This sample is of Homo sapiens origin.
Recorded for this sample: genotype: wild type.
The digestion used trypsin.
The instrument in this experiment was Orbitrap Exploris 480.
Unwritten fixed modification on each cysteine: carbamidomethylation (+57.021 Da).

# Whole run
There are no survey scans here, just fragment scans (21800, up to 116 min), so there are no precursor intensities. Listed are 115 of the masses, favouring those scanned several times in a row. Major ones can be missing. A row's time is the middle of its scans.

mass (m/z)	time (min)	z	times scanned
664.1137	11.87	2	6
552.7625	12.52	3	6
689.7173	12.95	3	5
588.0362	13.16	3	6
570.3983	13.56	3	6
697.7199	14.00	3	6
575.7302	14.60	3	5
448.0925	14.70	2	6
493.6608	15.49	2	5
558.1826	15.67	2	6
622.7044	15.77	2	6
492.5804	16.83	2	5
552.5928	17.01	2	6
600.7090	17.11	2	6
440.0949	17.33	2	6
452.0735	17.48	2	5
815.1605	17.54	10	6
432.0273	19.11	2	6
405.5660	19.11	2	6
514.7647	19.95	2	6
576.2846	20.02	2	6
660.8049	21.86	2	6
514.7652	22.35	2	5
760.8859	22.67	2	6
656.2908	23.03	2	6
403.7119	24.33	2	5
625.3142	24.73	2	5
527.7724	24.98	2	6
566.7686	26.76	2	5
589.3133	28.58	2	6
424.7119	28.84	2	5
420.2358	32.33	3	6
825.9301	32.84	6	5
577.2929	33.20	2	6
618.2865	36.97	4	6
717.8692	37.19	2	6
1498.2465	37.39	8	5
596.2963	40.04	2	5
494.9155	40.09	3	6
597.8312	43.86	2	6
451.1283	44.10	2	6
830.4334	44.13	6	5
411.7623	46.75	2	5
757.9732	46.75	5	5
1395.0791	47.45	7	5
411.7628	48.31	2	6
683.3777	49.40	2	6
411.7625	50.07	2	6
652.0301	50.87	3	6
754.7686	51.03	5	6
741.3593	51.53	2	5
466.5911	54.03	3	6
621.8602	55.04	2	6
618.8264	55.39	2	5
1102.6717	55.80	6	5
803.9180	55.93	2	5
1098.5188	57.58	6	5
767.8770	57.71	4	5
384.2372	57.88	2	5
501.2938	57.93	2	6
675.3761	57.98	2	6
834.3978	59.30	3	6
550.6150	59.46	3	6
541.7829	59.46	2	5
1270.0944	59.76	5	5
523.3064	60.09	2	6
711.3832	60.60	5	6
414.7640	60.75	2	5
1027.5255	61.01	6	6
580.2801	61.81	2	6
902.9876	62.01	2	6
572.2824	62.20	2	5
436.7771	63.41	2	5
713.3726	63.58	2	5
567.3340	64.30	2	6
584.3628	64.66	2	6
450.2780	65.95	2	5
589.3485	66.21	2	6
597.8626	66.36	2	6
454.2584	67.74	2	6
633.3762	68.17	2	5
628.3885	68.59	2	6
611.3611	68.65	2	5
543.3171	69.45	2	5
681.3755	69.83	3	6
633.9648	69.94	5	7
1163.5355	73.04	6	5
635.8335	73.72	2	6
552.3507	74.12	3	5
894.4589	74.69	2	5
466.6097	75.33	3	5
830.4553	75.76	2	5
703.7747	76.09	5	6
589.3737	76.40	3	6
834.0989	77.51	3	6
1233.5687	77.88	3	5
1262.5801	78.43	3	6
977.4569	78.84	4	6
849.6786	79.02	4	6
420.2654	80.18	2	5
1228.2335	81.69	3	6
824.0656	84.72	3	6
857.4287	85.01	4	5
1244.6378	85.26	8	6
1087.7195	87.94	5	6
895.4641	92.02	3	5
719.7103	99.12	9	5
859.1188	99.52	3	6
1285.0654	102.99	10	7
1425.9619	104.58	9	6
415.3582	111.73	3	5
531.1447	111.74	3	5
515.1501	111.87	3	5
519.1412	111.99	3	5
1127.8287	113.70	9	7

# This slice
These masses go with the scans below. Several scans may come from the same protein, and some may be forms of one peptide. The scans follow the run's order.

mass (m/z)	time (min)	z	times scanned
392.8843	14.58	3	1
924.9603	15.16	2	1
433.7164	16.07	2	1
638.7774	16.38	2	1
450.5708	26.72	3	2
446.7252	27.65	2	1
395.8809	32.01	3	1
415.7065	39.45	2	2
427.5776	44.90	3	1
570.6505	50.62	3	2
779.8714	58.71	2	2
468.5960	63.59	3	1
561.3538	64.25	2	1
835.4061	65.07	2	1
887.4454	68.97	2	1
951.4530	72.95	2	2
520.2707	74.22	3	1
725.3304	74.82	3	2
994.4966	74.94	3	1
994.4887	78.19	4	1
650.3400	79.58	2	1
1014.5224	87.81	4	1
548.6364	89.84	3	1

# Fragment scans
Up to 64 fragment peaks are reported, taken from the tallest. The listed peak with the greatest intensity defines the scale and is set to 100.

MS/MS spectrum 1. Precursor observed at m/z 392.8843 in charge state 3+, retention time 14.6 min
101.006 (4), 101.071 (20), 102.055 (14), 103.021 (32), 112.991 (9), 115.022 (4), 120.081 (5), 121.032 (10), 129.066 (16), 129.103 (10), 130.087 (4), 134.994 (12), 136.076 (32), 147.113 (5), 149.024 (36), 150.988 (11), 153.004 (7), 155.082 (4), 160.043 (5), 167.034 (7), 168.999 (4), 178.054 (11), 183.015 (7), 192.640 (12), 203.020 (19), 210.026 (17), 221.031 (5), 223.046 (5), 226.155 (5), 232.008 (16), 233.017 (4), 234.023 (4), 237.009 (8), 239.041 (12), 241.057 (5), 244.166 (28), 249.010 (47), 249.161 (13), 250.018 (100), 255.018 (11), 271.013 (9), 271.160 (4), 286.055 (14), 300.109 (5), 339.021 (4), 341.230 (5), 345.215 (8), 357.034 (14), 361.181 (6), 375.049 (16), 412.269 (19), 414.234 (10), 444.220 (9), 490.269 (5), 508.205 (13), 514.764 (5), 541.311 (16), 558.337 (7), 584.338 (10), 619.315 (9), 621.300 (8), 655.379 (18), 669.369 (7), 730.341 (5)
Assignment: LRAAEQYTPK
Confidence: near certain, 99%
Protein: Fatty acid synthase (FASN, P49327)
Fragment assignments: 136.076 immonium Y | 244.166 y2 | 101.071 immonium Q | 412.269 b4 | 541.311 b5 | 102.055 immonium E | 129.103 y1-H2O | 619.315 y5-NH3 | 345.215 y3 | 669.369 b6 | 490.269 y4-H2O | 341.230 b3 | 226.155 y2-H2O | 147.113 y1 | 130.087 y1-NH3 | 271.160 b5 2+

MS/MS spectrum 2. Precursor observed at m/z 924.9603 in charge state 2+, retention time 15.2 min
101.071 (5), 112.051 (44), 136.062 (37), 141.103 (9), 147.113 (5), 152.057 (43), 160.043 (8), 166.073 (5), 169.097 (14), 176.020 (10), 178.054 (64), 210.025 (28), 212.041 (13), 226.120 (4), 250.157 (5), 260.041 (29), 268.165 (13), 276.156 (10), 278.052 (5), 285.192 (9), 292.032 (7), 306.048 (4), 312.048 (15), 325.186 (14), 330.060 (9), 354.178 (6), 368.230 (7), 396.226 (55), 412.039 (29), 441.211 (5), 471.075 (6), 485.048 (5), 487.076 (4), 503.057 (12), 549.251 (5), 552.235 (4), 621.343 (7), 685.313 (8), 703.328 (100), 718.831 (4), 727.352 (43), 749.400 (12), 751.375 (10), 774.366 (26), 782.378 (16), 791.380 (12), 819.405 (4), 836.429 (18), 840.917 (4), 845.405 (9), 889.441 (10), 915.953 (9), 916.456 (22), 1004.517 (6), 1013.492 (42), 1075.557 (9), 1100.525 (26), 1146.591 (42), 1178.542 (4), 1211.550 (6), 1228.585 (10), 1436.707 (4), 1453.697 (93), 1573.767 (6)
Assignment: APVQPQQSPAAAPGGTDEK
Confidence: near certain, 99%
Protein: 26S proteasome non-ATPase regulatory subunit 2 (PSMD2, Q13200)
Fragment assignments: 703.328 y7 | 1453.697 y15 | 396.226 b4 | 727.352 y15 2+ | 1146.591 b12 | 1013.492 y11 | 774.366 y8 | 1100.525 y12 | 916.456 precursor-NH3 2+ | 836.429 b8 | 782.378 y16-H2O 2+ | 169.097 b2 | 325.186 internal PVQ | 268.165 b3 | 749.400 b7 | 791.380 y16 2+ | 276.156 y2 | 1228.585 y13 | 889.441 y18 2+ | 915.953 precursor-H2O 2+ | 141.103 a2 | 845.405 y9 | 1075.557 b11 | 685.313 y7-H2O | 621.343 b6 | 368.230 a4 | 354.178 internal QPQ | 1004.517 b10 | 1573.767 b17 | 1211.550 y13-NH3 | 549.251 y5 | 441.211 internal PQQS | 101.071 immonium Q | 147.113 y1 | 250.157 b3-H2O | 226.120 internal QP | 819.405 b8-NH3 | 840.917 y17 2+

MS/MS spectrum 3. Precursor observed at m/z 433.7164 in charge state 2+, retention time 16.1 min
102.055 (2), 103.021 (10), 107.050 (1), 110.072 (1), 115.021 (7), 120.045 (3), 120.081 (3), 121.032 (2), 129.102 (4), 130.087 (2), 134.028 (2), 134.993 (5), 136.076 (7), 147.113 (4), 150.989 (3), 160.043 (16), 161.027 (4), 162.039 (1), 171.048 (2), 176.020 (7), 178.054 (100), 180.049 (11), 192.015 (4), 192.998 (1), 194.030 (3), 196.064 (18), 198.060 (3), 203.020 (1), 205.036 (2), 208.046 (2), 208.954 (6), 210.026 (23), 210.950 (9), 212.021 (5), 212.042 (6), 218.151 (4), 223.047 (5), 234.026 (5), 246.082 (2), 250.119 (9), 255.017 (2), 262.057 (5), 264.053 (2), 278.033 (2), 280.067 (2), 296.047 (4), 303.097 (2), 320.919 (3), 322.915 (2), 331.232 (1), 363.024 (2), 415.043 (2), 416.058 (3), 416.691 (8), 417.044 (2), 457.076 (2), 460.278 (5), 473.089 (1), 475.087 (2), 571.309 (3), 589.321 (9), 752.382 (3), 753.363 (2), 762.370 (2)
Assignment: NYEEIAK
Confidence: very likely, 90%
Protein: Transmembrane emp24 domain-containing protein 10 (TMED10, P49755)
Fragment assignments: 589.321 y5 | 250.119 a2 | 136.076 immonium Y | 460.278 y4 | 129.102 y1-H2O | 147.113 y1 | 218.151 y2 | 752.382 y6 | 571.309 y5-H2O | 130.087 y1-NH3 | 102.055 immonium E | 331.232 y3

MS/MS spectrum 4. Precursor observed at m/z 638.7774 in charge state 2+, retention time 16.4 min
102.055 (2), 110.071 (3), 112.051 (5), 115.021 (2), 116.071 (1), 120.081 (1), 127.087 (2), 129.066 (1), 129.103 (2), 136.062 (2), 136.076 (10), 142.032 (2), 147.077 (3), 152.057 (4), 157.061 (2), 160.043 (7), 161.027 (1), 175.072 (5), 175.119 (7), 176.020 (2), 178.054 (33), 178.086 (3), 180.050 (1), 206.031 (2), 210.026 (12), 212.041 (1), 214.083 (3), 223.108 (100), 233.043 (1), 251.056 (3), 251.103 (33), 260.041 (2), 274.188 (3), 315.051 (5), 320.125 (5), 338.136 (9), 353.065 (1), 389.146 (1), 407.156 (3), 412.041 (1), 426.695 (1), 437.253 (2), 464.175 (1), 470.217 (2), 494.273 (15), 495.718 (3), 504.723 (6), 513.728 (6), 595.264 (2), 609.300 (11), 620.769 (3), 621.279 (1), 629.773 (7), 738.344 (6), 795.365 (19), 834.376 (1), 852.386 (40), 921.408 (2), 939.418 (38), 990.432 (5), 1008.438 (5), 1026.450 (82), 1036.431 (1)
Assignment: SYSSGGEDGYVR
Confidence: near certain, 99%
Protein: Eukaryotic translation initiation factor 3 subunit I (EIF3I, Q13347)
Fragment assignments: 223.108 a2 | 1026.450 y10 | 852.386 y8 | 939.418 y9 | 251.103 b2 | 795.365 y7 | 494.273 y4 | 609.300 y5 | 136.076 immonium Y | 338.136 b3 | 629.773 precursor-H2O 2+ | 175.119 y1 | 513.728 y10 2+ | 504.723 y10-H2O 2+ | 738.344 y6 | 320.125 b3-H2O | 1008.438 y10-H2O | 175.072 internal SS | 147.077 internal SS-CO | 407.156 b4-H2O | 274.188 y2 | 470.217 y9 2+ | 157.061 internal SS-H2O | 921.408 y9-H2O | 102.055 immonium E | 595.264 y11 2+ | 437.253 y3 | 426.695 y8 2+ | 834.376 y8-H2O | 464.175 b5-H2O

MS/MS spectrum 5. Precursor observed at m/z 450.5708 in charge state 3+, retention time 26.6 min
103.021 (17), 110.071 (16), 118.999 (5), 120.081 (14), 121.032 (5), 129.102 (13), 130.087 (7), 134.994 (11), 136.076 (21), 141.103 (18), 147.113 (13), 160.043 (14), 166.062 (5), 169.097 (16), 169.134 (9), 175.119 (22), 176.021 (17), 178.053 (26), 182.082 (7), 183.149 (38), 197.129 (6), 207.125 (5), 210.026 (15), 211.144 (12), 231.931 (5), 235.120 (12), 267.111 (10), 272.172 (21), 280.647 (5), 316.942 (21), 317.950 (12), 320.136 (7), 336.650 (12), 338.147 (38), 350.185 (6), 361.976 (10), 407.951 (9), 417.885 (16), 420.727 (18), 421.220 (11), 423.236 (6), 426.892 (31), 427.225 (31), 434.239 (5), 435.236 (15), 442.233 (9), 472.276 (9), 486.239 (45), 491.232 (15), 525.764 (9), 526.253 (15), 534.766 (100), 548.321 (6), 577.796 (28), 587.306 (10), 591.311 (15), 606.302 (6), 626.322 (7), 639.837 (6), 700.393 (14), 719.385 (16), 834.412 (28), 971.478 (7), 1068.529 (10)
Assignment: APIPHDGNLYPR
Confidence: near certain, 99%
Protein: Syntenin-1 (SDCBP, O00560)
Fragment assignments: 534.766 y9 2+ | 486.239 y8 2+ | 427.225 y11 3+ 13C | 426.892 y11 3+ | 834.412 y7 | 175.119 y1 | 272.172 y2 | 136.076 immonium Y | 141.103 a2 | 719.385 y6 | 110.071 immonium H | 169.097 b2 | 591.311 y10 2+ | 435.236 y3 | 526.253 y9-NH3 2+ | 1068.529 y9 | 525.764 y9-H2O 2+ | 971.478 y8 | 639.837 y11 2+ | 548.321 y4

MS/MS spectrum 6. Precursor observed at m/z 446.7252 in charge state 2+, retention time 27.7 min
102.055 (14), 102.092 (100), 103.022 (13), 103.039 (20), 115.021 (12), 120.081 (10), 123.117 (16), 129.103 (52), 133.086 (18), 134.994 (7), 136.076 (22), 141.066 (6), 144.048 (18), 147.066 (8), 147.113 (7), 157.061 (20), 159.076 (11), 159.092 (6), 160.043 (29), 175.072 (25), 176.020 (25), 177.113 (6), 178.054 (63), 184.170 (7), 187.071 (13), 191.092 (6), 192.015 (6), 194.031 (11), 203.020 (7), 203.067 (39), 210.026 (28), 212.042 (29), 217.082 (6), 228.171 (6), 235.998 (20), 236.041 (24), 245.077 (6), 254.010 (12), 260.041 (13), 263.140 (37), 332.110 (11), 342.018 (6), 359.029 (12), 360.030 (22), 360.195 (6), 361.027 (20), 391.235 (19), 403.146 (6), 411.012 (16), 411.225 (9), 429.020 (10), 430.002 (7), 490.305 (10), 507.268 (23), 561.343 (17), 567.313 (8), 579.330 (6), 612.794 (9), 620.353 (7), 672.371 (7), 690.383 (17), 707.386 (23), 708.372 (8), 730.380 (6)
Assignment: SDEAVKPF
Confidence: near certain, 99%
Protein: Fatty acid synthase (FASN, P49327)
Fragment assignments: 203.067 b2 | 263.140 y2 | 175.072 a2 | 391.235 y3 | 561.343 y5 | 690.383 y6 | 102.055 immonium E | 332.110 b3 | 490.305 y4 | 120.081 immonium F | 672.371 y6-H2O | 403.146 b4

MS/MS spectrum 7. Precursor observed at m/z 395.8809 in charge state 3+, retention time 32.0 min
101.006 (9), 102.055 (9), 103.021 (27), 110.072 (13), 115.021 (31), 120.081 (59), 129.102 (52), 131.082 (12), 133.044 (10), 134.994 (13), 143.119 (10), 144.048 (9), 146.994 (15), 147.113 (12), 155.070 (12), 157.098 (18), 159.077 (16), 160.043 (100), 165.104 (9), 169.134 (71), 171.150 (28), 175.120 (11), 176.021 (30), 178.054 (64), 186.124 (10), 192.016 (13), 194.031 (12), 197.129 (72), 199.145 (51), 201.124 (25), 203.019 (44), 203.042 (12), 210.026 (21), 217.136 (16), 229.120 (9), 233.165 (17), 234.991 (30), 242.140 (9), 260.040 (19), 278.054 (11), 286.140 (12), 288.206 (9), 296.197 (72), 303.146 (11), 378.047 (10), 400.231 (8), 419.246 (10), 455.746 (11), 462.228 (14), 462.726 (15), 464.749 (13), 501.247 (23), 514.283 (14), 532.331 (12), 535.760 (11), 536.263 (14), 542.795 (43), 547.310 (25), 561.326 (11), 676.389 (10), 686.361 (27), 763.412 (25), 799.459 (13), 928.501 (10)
Assignment: TGVELGKPTHF
Confidence: near certain, 99%
Protein: Filamin-A (FLNA, P21333)
Fragment assignments: 120.081 immonium F | 542.795 y10 2+ | 686.361 y6 | 501.247 y4 | 159.077 b2 | 514.283 y9 2+ | 799.459 y7 | 110.072 immonium H | 464.749 y8 2+ | 131.082 a2 | 455.746 y8-H2O 2+ | 303.146 y2 | 928.501 y8 | 102.055 immonium E | 400.231 y7 2+

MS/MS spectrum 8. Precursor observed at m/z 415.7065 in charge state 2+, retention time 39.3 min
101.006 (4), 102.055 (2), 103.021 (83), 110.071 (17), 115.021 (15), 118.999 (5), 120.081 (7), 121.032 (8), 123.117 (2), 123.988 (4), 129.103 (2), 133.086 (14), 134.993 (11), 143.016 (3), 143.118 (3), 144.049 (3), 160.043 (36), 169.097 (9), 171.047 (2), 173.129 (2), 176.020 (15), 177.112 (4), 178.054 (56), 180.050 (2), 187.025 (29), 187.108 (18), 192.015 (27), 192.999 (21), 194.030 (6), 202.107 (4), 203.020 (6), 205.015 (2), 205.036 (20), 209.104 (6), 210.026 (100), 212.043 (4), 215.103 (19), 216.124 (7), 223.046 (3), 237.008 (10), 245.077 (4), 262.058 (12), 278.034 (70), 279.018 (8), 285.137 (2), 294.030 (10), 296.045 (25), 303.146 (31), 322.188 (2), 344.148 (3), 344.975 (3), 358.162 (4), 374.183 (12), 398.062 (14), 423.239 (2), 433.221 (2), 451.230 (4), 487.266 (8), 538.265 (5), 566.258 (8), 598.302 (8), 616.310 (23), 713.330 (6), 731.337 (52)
Assignment: VDELAHF
Confidence: near certain, 99%
Protein: Melanoma-associated antigen 4 (MAGEA4, P43358)
Fragment assignments: 731.337 y6 | 303.146 y2 | 616.310 y5 | 215.103 b2 | 187.108 a2 | 110.071 immonium H | 374.183 y3 | 598.302 y5-H2O | 487.266 y4 | 120.081 immonium F | 713.330 y6-H2O | 451.230 internal ELAH | 358.162 internal DEL | 344.148 b3 | 285.137 y2-H2O | 322.188 internal LAH | 102.055 immonium E

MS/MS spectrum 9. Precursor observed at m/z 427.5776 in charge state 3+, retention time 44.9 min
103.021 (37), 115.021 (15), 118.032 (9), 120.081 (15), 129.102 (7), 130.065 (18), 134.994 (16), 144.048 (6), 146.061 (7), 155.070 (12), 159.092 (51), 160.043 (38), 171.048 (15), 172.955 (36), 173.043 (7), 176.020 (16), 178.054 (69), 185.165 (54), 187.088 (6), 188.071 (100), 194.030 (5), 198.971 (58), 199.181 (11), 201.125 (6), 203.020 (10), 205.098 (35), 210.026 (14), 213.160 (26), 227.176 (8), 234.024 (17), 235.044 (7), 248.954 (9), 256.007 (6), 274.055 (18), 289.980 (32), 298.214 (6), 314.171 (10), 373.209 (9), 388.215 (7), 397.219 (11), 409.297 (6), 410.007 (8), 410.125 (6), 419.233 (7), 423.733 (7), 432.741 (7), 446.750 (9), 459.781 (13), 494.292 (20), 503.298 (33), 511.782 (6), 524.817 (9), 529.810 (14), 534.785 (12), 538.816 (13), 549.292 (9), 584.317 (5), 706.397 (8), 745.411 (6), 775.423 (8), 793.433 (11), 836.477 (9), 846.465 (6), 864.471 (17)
Assignment: LVLIRHGESAW
Confidence: near certain, 99%
Protein: Phosphoglycerate mutase 1 (PGAM1, P18669)
Fragment assignments: 185.165 a2 | 159.092 immonium W | 205.098 y1 | 503.298 b9 2+ | 213.160 b2 | 494.292 b9-H2O 2+ | 529.810 b10-H2O 2+ | 459.781 b8 2+ | 538.816 b10 2+ | 534.785 y9 2+ | 187.088 y1-H2O | 584.317 y10 2+

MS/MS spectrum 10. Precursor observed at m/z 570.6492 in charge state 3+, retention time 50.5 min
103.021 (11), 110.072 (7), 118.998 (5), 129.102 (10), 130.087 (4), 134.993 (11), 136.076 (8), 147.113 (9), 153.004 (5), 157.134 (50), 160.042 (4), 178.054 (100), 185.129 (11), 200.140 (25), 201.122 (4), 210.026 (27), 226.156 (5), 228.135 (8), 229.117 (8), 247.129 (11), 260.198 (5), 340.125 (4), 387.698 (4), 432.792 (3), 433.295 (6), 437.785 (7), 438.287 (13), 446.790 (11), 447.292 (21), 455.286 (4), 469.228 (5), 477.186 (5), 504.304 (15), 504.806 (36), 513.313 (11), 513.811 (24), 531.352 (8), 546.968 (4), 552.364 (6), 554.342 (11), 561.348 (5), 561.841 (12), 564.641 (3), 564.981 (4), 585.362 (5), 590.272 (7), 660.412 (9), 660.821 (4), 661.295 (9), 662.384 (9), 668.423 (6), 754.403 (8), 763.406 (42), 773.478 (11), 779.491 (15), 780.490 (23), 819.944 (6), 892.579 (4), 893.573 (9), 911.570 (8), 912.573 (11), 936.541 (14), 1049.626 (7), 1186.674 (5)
Assignment: ALSDHHIYLEGTLLK
Confidence: near certain, 99%
Protein: Fructose-bisphosphate aldolase A (ALDOA, P04075)
Fragment assignments: 157.134 a2 | 763.406 y13 2+ | 936.541 y8 | 773.478 y7 | 185.129 b2 | 129.102 y1-H2O | 147.113 y1 | 662.384 y11 2+ | 136.076 immonium Y | 754.403 y13-H2O 2+ | 531.352 y5 | 1049.626 y9 | 110.072 immonium H | 819.944 y14 2+ | 260.198 y2 | 477.186 internal SDHH | 1186.674 y10 | 469.228 b8 2+ | 564.981 precursor-H2O 3+ 13C | 130.087 y1-NH3 | 340.125 internal SDH | 546.968 y14 3+ | 387.698 b7 2+ | 564.641 precursor-H2O 3+

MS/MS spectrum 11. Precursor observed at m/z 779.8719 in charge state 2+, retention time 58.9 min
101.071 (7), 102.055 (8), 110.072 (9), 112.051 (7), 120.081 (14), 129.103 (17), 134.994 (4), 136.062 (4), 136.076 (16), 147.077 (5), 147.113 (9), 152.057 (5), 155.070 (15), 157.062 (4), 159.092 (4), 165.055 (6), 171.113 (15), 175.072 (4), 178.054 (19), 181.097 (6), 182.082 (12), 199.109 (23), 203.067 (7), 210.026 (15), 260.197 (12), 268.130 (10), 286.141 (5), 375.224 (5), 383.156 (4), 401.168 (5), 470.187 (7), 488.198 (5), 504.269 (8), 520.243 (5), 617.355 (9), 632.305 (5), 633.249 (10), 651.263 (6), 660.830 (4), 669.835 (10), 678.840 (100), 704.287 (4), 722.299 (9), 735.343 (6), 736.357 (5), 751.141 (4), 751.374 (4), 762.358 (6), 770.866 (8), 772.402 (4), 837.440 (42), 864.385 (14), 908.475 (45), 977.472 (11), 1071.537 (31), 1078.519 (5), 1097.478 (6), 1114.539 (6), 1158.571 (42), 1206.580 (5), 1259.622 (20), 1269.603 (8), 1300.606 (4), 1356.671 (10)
Assignment: SDPTSYAGYIEDLK
Confidence: near certain, 99%
Protein: Sodium/potassium-transporting ATPase subunit beta-3 (ATP1B3, P54709)
Fragment assignments: 678.840 y12 2+ | 908.475 y8 | 1158.571 y10 | 837.440 y7 | 1071.537 y9 | 199.109 internal PT | 1259.622 y11 | 129.103 y1-H2O | 136.076 immonium Y | 171.113 internal PT-CO | 260.197 y2 | 633.249 b6-H2O | 669.835 y12-H2O 2+ | 268.130 internal PTS-H2O | 1356.671 y12 | 147.113 y1 | 722.299 b7 | 617.355 y5 | 504.269 y4 | 770.866 precursor-H2O 2+ | 102.055 immonium E | 203.067 b2 | 470.187 b5-H2O | 181.097 internal PT-H2O | 651.263 b6 | 286.141 internal PTS | 375.224 y3 | 401.168 b4 | 520.243 internal PTSYA | 488.198 b5 | 736.357 y13 2+ | 175.072 a2 | 383.156 b4-H2O | 704.287 b7-H2O

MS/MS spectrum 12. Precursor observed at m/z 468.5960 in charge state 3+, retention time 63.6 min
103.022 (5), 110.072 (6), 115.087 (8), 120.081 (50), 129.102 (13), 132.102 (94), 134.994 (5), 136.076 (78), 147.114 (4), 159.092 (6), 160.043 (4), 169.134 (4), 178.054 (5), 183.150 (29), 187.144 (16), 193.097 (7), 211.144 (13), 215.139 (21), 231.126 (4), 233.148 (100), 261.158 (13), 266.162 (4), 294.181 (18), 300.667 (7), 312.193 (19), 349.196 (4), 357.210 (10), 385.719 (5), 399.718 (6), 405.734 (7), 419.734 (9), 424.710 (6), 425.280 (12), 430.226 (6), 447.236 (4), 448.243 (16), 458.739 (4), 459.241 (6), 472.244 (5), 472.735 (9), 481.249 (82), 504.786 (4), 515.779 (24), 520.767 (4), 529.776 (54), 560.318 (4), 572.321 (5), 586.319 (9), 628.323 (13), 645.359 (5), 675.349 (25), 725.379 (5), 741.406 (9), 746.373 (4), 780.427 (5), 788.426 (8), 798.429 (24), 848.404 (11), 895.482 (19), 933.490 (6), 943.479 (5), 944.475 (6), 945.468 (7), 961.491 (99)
Assignment: KHSQFIGYPITL
Confidence: toss-up, 50%
Other possibilities: KHSQFLGYPITL, toss-up, 50%
The sequence fits with Ile and with Leu.
Protein: Heat shock protein HSP 90-beta (HSP90AB1, P08238) (or a close relative)
Fragment assignments (best match): 233.148 y2 | 961.491 b8 | 132.102 y1 | 481.249 b4 | 136.076 immonium Y | 529.776 b9 2+ | 120.081 immonium F | 183.150 internal PI-CO | 798.429 b7 | 215.139 y2-H2O | 312.193 internal PIT | 294.181 internal PIT-H2O | 628.323 b5 | 261.158 internal FI | 211.144 internal PI | 425.280 y4-H2O | 472.735 b8-NH3 2+ | 741.406 b6 | 586.319 b10 2+ | 399.718 b7 2+ | 944.475 b8-H2O 13C | 933.490 a8 | 110.072 immonium H | 943.479 b8-H2O | 645.359 y6-H2O | 472.244 b8-H2O 2+ | 266.162 b2 | 520.767 b9-H2O 2+

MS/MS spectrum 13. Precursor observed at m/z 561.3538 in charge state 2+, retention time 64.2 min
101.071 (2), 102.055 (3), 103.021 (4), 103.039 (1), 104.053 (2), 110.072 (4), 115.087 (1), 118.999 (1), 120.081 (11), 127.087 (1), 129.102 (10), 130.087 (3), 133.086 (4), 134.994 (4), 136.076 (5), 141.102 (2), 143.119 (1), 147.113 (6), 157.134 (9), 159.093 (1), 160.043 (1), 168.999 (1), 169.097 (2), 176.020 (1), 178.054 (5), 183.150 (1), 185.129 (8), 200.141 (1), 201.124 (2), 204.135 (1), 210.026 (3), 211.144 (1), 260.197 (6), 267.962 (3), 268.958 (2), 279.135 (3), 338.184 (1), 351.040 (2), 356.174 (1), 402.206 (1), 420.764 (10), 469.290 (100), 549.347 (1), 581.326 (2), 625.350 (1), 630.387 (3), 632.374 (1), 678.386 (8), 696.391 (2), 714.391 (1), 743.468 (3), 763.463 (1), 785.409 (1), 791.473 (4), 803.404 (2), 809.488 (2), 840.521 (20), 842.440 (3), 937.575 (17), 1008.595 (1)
Assignment: IAPPLLQELK
Confidence: near certain, 99%
Protein: Fatty acid synthase (FASN, P49327)
Fragment assignments: 469.290 y8 2+ | 840.521 y7 | 937.575 y8 | 129.102 y1-H2O | 420.764 y7 2+ | 157.134 a2 | 185.129 b2 | 678.386 internal PPLLQE | 147.113 y1 | 260.197 y2 | 102.055 immonium E | 630.387 y5 | 743.468 y6 | 130.087 y1-NH3 | 169.097 internal AP | 101.071 immonium Q | 141.102 internal AP-CO | 211.144 internal PL | 183.150 internal PL-CO

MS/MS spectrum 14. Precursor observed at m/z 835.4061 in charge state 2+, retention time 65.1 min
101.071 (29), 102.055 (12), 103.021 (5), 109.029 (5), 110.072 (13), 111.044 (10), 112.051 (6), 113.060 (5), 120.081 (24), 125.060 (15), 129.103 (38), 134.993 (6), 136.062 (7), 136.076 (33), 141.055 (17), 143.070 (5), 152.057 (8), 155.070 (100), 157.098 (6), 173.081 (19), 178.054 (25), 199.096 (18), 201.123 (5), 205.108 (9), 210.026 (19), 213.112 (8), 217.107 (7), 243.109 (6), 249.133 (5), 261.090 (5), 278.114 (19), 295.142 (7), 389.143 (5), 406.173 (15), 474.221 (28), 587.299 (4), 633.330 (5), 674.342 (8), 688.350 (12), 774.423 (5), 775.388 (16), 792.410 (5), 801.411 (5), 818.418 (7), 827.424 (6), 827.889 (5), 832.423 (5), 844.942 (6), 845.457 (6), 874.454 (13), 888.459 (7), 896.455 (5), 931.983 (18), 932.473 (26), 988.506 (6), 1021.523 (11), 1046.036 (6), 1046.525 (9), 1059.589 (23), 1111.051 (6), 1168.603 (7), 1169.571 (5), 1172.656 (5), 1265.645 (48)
Assignment: not identified

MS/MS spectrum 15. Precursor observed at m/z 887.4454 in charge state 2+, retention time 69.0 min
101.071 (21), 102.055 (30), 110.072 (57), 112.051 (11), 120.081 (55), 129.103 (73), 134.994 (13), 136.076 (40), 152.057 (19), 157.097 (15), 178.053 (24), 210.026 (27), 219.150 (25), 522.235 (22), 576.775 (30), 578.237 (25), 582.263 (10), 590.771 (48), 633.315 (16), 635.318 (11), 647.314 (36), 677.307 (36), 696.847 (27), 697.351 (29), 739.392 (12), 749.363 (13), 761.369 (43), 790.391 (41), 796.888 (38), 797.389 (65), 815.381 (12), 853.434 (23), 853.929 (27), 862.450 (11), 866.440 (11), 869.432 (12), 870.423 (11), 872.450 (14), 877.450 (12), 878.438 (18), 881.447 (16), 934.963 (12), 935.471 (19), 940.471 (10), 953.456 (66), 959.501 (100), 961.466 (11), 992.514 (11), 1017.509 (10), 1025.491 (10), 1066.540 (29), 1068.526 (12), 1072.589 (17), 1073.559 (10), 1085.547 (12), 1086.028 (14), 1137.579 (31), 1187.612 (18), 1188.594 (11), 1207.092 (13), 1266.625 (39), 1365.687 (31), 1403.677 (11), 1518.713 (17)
Assignment: GVVDSEDLPLNISREM
Confidence: near certain, 99%
Protein: Heat shock protein HSP 90-beta (HSP90AB1, P08238) (or a close relative)
Fragment assignments: 959.501 y8 | 129.103 a2 | 102.055 immonium E | 522.235 y4 | 1187.612 y10 | 878.438 precursor-H2O 2+ | 1072.589 y9 | 1518.713 y13 | 157.097 b2 | 749.363 y6 | 815.381 b8 | 739.392 b14-H2O 2+ | 862.450 y7 | 1403.677 y12 | 635.318 y5

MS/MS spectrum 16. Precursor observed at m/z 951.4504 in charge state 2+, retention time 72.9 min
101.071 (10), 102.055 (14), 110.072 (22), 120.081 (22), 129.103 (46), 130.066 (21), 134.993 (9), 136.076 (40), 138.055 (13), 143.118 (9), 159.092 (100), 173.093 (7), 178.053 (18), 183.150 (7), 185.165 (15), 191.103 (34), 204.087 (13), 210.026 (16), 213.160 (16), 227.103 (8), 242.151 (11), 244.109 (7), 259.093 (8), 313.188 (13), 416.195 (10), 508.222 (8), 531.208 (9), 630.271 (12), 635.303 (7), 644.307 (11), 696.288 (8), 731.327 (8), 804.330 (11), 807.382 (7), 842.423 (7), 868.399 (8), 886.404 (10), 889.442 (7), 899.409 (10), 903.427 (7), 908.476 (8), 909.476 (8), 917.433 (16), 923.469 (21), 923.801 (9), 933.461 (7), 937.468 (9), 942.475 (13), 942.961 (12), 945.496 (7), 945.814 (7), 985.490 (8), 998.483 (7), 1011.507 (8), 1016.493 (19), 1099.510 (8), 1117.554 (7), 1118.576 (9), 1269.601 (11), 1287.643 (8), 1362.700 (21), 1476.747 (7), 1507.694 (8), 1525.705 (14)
Assignment: LVSSPCCIVTSTYGWTA
Confidence: near certain, 99%
Protein: Heat shock protein HSP 90-beta (HSP90AB1, P08238) (or a close relative)
Fragment assignments: 159.092 immonium W | 136.076 immonium Y | 191.103 y2 | 1016.493 b9 | 213.160 b2 | 917.433 b8 | 185.165 a2 | 1525.705 b14 | 644.307 b6 | 804.330 b7 | 899.409 b8-H2O | 886.404 y8 | 416.195 y4-H2O | 531.208 internal PCCI | 1507.694 b14-H2O | 868.399 y8-H2O | 508.222 internal TYGW | 731.327 internal PCCIVT | 1099.510 b10-H2O | 244.109 internal GW | 1117.554 b10 | 998.483 b9-H2O | 173.093 y2-H2O

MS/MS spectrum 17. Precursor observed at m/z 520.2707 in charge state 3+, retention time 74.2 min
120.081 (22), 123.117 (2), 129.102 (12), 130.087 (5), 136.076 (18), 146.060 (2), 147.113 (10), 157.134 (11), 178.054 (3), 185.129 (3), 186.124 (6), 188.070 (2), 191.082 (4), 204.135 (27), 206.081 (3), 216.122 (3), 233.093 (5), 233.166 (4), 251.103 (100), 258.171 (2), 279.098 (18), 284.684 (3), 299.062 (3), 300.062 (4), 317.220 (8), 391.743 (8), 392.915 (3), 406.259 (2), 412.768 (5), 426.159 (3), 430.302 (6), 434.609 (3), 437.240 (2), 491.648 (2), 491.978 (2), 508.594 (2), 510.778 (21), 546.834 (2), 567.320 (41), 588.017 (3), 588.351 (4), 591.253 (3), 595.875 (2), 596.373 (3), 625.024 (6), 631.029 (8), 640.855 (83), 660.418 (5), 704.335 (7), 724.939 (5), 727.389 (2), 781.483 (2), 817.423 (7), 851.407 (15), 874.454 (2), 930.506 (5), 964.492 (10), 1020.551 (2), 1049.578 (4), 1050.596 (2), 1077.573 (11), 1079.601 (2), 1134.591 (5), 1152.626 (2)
Assignment: DYFLFRDGDILGK
Confidence: near certain, 99%
Protein: 10 kDa heat shock protein, mitochondrial (HSPE1, P61604)
Fragment assignments: 251.103 a2 | 640.855 y11 2+ | 567.320 y10 2+ | 204.135 y2 | 120.081 immonium F | 510.778 y9 2+ | 136.076 immonium Y | 279.098 b2 | 129.102 y1-H2O | 147.113 y1 | 317.220 y3 | 186.124 y2-H2O | 430.302 y4 | 130.087 y1-NH3 | 437.240 y8 2+ | 1020.551 y9

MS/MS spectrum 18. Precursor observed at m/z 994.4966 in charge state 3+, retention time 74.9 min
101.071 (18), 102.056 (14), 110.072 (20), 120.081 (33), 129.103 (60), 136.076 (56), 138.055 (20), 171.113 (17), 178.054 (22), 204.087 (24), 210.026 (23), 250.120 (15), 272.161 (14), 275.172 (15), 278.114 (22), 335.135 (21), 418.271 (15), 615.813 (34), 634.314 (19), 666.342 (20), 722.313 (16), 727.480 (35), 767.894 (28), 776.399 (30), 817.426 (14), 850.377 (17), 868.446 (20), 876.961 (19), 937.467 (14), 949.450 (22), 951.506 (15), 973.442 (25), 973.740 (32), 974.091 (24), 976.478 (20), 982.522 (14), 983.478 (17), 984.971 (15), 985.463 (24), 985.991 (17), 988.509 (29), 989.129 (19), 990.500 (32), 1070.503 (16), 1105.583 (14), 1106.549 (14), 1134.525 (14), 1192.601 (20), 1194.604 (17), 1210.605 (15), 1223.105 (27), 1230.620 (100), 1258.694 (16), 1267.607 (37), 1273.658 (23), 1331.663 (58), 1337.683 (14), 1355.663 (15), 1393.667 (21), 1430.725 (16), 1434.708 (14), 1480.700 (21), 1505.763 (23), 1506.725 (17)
Assignment: IGTYTGPLQHGIVYSGGSSDTICDLLGAK at M+1
Confidence: likely, 80%
Protein: Cytosolic purine 5'-nucleotidase (NT5C2, P49902), if the peptide is right
Fragment assignments: 129.103 y1-H2O | 136.076 immonium Y | 776.399 y7 | 1223.105 y24 2+ | 1480.700 y15 | 1393.667 y14 | 1192.601 y11 | 110.072 immonium H | 101.071 immonium Q | 171.113 b2 | 1194.604 y23 2+ | 275.172 y3 | 272.161 b3 | 937.467 y27 3+

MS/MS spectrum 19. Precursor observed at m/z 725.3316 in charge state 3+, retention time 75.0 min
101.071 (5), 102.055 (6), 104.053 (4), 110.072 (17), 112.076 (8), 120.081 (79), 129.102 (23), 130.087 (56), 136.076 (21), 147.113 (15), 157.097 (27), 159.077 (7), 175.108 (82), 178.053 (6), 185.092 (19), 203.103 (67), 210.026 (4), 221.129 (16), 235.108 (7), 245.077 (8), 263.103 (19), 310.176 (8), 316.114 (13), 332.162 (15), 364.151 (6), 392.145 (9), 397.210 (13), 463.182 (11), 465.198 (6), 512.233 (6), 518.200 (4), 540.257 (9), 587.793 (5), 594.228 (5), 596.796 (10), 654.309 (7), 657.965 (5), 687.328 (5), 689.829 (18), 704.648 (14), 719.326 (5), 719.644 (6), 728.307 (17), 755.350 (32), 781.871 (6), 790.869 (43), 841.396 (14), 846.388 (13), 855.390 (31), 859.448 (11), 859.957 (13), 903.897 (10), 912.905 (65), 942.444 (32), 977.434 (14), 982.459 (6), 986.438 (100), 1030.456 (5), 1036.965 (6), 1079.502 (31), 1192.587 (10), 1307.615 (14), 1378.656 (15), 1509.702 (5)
Assignment: TTFDEAMADLHTLSEDSYK
Confidence: near certain, 99%
Protein: 14-3-3 protein sigma (SFN, P31947)
Fragment assignments: 986.438 y17 2+ | 175.108 a2 | 120.081 immonium F | 203.103 b2 | 912.905 y16 2+ | 130.087 y1-NH3 | 790.869 y14 2+ | 755.350 y13 2+ | 942.444 y8 | 855.390 y15 2+ | 1079.502 y9 | 129.102 y1-H2O | 136.076 immonium Y | 263.103 internal FD | 185.092 b2-H2O | 689.829 y12 2+ | 728.307 y6 | 110.072 immonium H | 1378.656 y12 | 147.113 y1 | 332.162 b3-H2O | 977.434 y17-H2O 2+ | 1307.615 y11 | 841.396 y7 | 397.210 y3 | 846.388 y15-H2O 2+ | 316.114 internal DEA | 463.182 internal FDEA | 596.796 y10 2+ | 903.897 y16-H2O 2+ | 1192.587 y10 | 392.145 internal FDE | 540.257 y9 2+ | 245.077 internal DE | 310.176 y2 | 235.108 internal FD-CO | 654.309 y11 2+ | 102.055 immonium E | 465.198 b4 | 364.151 internal TFD | 1036.965 y18 2+ | 719.644 precursor-NH3 3+ | 512.233 y4 | 1509.702 y13 | 719.326 precursor-H2O 3+ | 657.965 y17 3+ | 587.793 y10-H2O 2+ | 104.053 immonium M

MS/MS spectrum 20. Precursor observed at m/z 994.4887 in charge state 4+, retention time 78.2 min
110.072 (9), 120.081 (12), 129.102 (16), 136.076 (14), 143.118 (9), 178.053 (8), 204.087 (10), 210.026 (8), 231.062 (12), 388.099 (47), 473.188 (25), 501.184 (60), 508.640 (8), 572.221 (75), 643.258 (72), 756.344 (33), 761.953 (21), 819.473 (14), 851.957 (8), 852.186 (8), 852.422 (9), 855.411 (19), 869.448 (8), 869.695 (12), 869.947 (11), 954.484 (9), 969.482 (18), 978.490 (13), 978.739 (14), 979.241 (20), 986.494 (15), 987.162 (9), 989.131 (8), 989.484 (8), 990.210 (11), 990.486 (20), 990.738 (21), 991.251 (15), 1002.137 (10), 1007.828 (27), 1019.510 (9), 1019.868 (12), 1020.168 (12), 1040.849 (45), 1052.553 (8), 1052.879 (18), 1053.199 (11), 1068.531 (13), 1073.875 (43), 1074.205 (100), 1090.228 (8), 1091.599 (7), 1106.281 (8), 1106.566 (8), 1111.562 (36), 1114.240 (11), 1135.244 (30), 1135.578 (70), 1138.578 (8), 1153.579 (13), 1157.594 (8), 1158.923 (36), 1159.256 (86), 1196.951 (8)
Assignment: (+42.01)-DDDIAALVVDNGSGM(+15.99)CKAGFAGDDAPRAVFPSIVGRPR
Confidence: long shot, 30%
Protein: Actin, cytoplasmic 1 (ACTB, P60709), if the peptide is right
Fragment assignments: 1074.205 y31 3+ 13C | 1159.256 y34 3+ 13C | 572.221 b5 | 643.258 b6 | 1135.578 y33 3+ 13C | 501.184 b4 | 388.099 b3 | 1040.849 y30 3+ | 1073.875 y31 3+ | 1158.923 y34 3+ | 1111.562 y32 3+ | 756.344 b7 | 1135.244 y33 3+ | 1007.828 y29 3+ | 473.188 a4 | 761.953 y14 2+ | 855.411 b8 | 969.482 y28 3+ | 819.473 y15 2+ | 978.739 precursor-CH4SO 4+ 13C | 978.490 precursor-CH4SO 4+ | 231.062 internal DD | 120.081 immonium F | 954.484 b9

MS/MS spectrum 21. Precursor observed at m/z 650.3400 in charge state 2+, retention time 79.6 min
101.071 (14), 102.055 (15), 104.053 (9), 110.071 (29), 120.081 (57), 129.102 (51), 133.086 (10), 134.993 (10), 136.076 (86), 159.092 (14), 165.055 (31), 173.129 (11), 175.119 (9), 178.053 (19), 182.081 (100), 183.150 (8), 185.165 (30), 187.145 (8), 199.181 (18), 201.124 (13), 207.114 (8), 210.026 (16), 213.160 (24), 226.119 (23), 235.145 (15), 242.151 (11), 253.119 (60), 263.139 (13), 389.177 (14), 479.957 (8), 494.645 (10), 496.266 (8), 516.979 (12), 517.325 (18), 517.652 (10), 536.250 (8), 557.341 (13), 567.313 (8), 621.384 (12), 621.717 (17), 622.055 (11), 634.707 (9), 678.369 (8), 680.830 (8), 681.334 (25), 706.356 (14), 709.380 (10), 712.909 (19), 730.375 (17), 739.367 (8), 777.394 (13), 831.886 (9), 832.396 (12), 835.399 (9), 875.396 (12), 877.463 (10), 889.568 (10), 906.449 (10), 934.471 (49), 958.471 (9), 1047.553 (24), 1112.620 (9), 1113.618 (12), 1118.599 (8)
Assignment: VIEPQYFGLAY
Confidence: near certain, 99%
Protein: Leucine-rich PPR motif-containing protein, mitochondrial (LRPPRC, P42704)
Fragment assignments: 182.081 y1 | 136.076 immonium Y | 253.119 y2 | 120.081 immonium F | 934.471 b8 | 185.165 a2 | 213.160 b2 | 1047.553 b9 | 226.119 internal PQ | 730.375 b6 | 102.055 immonium E | 101.071 immonium Q | 706.356 internal PQYFGL | 242.151 internal GLA | 958.471 y8 | 1118.599 b10 | 536.250 internal PQYF | 567.313 b5

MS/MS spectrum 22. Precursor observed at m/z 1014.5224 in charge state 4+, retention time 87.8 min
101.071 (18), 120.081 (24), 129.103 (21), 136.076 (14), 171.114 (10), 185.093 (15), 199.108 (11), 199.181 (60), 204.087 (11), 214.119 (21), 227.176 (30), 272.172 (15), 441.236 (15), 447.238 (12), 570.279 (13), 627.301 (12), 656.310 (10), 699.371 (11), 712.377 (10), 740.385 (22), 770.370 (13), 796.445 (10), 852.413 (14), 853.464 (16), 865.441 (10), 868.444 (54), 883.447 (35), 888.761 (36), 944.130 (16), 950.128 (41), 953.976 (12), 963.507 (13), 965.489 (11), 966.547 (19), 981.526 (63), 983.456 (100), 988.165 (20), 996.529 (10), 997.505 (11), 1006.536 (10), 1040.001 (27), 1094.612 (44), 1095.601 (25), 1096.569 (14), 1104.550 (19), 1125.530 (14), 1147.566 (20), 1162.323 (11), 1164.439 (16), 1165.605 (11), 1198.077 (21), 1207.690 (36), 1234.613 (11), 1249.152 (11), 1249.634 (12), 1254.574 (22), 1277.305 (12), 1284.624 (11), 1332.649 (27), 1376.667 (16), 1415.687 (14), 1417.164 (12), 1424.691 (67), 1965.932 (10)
Assignment: IIPTLEEGLQLPSPTATSQLPLESDAVECLNYQHYK
Confidence: very likely, 90%
Protein: Heterogeneous nuclear ribonucleoprotein K (HNRNPK, P61978)
Fragment assignments: 983.456 y16 2+ | 1424.691 y25 2+ | 199.181 a2 | 1094.612 b10 | 950.128 y25 3+ | 1207.690 b11 | 888.761 y23 3+ | 227.176 b2 | 1040.001 y17 2+ | 1332.649 y23 2+ | 1254.574 y9 | 129.103 y1-H2O | 1198.077 y20 2+ | 1147.566 y19 2+ | 966.547 b9 | 101.071 immonium Q | 853.464 b8 | 441.236 internal PTLE | 185.093 internal PS | 1125.530 y8 | 1415.687 y25-H2O 2+ | 136.076 immonium Y | 852.413 y6 | 570.279 internal PTLEE | 627.301 internal PTLEEG | 447.238 y3 | 199.108 internal PT | 965.489 y7 | 171.114 internal GL | 796.445 b7 | 1965.932 y16

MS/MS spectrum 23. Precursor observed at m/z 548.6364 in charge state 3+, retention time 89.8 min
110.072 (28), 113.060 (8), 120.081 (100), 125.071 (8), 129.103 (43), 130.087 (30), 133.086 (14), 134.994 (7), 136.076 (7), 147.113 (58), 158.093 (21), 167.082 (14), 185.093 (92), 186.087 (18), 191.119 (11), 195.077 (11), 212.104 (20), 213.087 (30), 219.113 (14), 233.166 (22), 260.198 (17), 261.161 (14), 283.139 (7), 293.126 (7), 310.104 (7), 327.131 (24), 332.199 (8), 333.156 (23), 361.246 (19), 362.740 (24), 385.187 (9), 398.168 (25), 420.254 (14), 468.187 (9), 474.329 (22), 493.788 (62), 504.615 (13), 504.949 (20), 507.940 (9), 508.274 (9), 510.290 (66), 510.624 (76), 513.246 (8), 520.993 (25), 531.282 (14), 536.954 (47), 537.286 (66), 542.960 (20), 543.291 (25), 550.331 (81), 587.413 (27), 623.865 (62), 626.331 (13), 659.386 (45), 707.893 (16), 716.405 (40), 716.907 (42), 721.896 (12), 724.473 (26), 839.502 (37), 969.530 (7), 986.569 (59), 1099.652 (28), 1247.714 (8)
Assignment: DPNAFLFDHLLTLK
Confidence: near certain, 99%
Protein: Eukaryotic translation initiation factor 3 subunit M (EIF3M, Q7L2H7)
Fragment assignments: 120.081 immonium F | 185.093 a2 | 550.331 y9 2+ | 510.624 y13 3+ 13C | 510.290 y13 3+ | 623.865 y10 2+ | 493.788 y8 2+ | 986.569 y8 | 147.113 y1 | 659.386 y11 2+ | 129.103 y1-H2O | 716.907 y12 2+ 13C | 716.405 y12 2+ | 839.502 y7 | 130.087 y1-NH3 | 213.087 b2 | 1099.652 y9 | 110.072 immonium H | 587.413 y5 | 724.473 y6 | 543.291 internal PNAFL | 398.168 b4 | 362.740 y6 2+ | 327.131 b3 | 333.156 internal NAF | 233.166 internal FL-CO | 474.329 y4 | 158.093 internal NA-CO | 212.104 internal PN | 542.960 precursor-NH3 3+ | 361.246 y3 | 186.087 internal NA | 260.198 y2 | 707.893 y12-NH3 2+ | 219.113 internal AF | 261.161 internal FL | 420.254 y7 2+ | 191.119 internal AF-CO | 195.077 b2-H2O | 513.246 internal LFDH | 332.199 internal AFL | 283.139 internal PNA | 310.104 b3-NH3

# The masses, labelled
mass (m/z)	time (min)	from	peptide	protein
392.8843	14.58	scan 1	LRAAEQYTPK	FASN
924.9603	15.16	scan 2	APVQPQQSPAAAPGGTDEK	PSMD2
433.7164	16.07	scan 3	NYEEIAK	TMED10
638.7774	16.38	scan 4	SYSSGGEDGYVR	EIF3I
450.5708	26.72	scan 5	APIPHDGNLYPR	SDCBP
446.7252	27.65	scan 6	SDEAVKPF	FASN
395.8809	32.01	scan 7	TGVELGKPTHF	FLNA
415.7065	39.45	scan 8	VDELAHF	MAGEA4
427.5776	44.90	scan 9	LVLIRHGESAW	PGAM1
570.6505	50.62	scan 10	ALSDHHIYLEGTLLK	ALDOA
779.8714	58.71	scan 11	SDPTSYAGYIEDLK	ATP1B3
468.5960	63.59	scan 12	KHSQFIGYPITL (I or L uncertain)	HSP90AB1 (or a close relative)
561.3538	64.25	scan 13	IAPPLLQELK	FASN
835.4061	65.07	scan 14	unknown	-
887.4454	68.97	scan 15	GVVDSEDLPLNISREM	HSP90AB1 (or a close relative)
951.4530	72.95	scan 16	LVSSPCCIVTSTYGWTA	HSP90AB1 (or a close relative)
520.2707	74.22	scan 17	DYFLFRDGDILGK	HSPE1
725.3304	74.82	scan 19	TTFDEAMADLHTLSEDSYK	SFN
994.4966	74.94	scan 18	IGTYTGPLQHGIVYSGGSSDTICDLLGAK at M+1 (uncertain)	NT5C2, if the peptide is right
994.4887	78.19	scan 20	(+42.01)-DDDIAALVVDNGSGM(+15.99)CKAGFAGDDAPRAVFPSIVGRPR (only a guess)	ACTB, if the peptide is right
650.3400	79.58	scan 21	VIEPQYFGLAY	LRPPRC
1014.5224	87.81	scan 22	IIPTLEEGLQLPSPTATSQLPLESDAVECLNYQHYK	HNRNPK
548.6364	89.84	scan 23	DPNAFLFDHLLTLK	EIF3M

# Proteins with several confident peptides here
- Scans 1, 6 and 13: 3 peptides of Fatty acid synthase (FASN, P49327). These scans cover residues 523-530, 690-699 and 2427-2436 of its 2511 residues.
- Scans 12, 15 and 16: 3 peptides of Heat shock protein HSP 90-beta (HSP90AB1, P08238). These scans cover residues 204-215, 379-394 and 584-600 of its 724 residues. Each could also come from a close relative.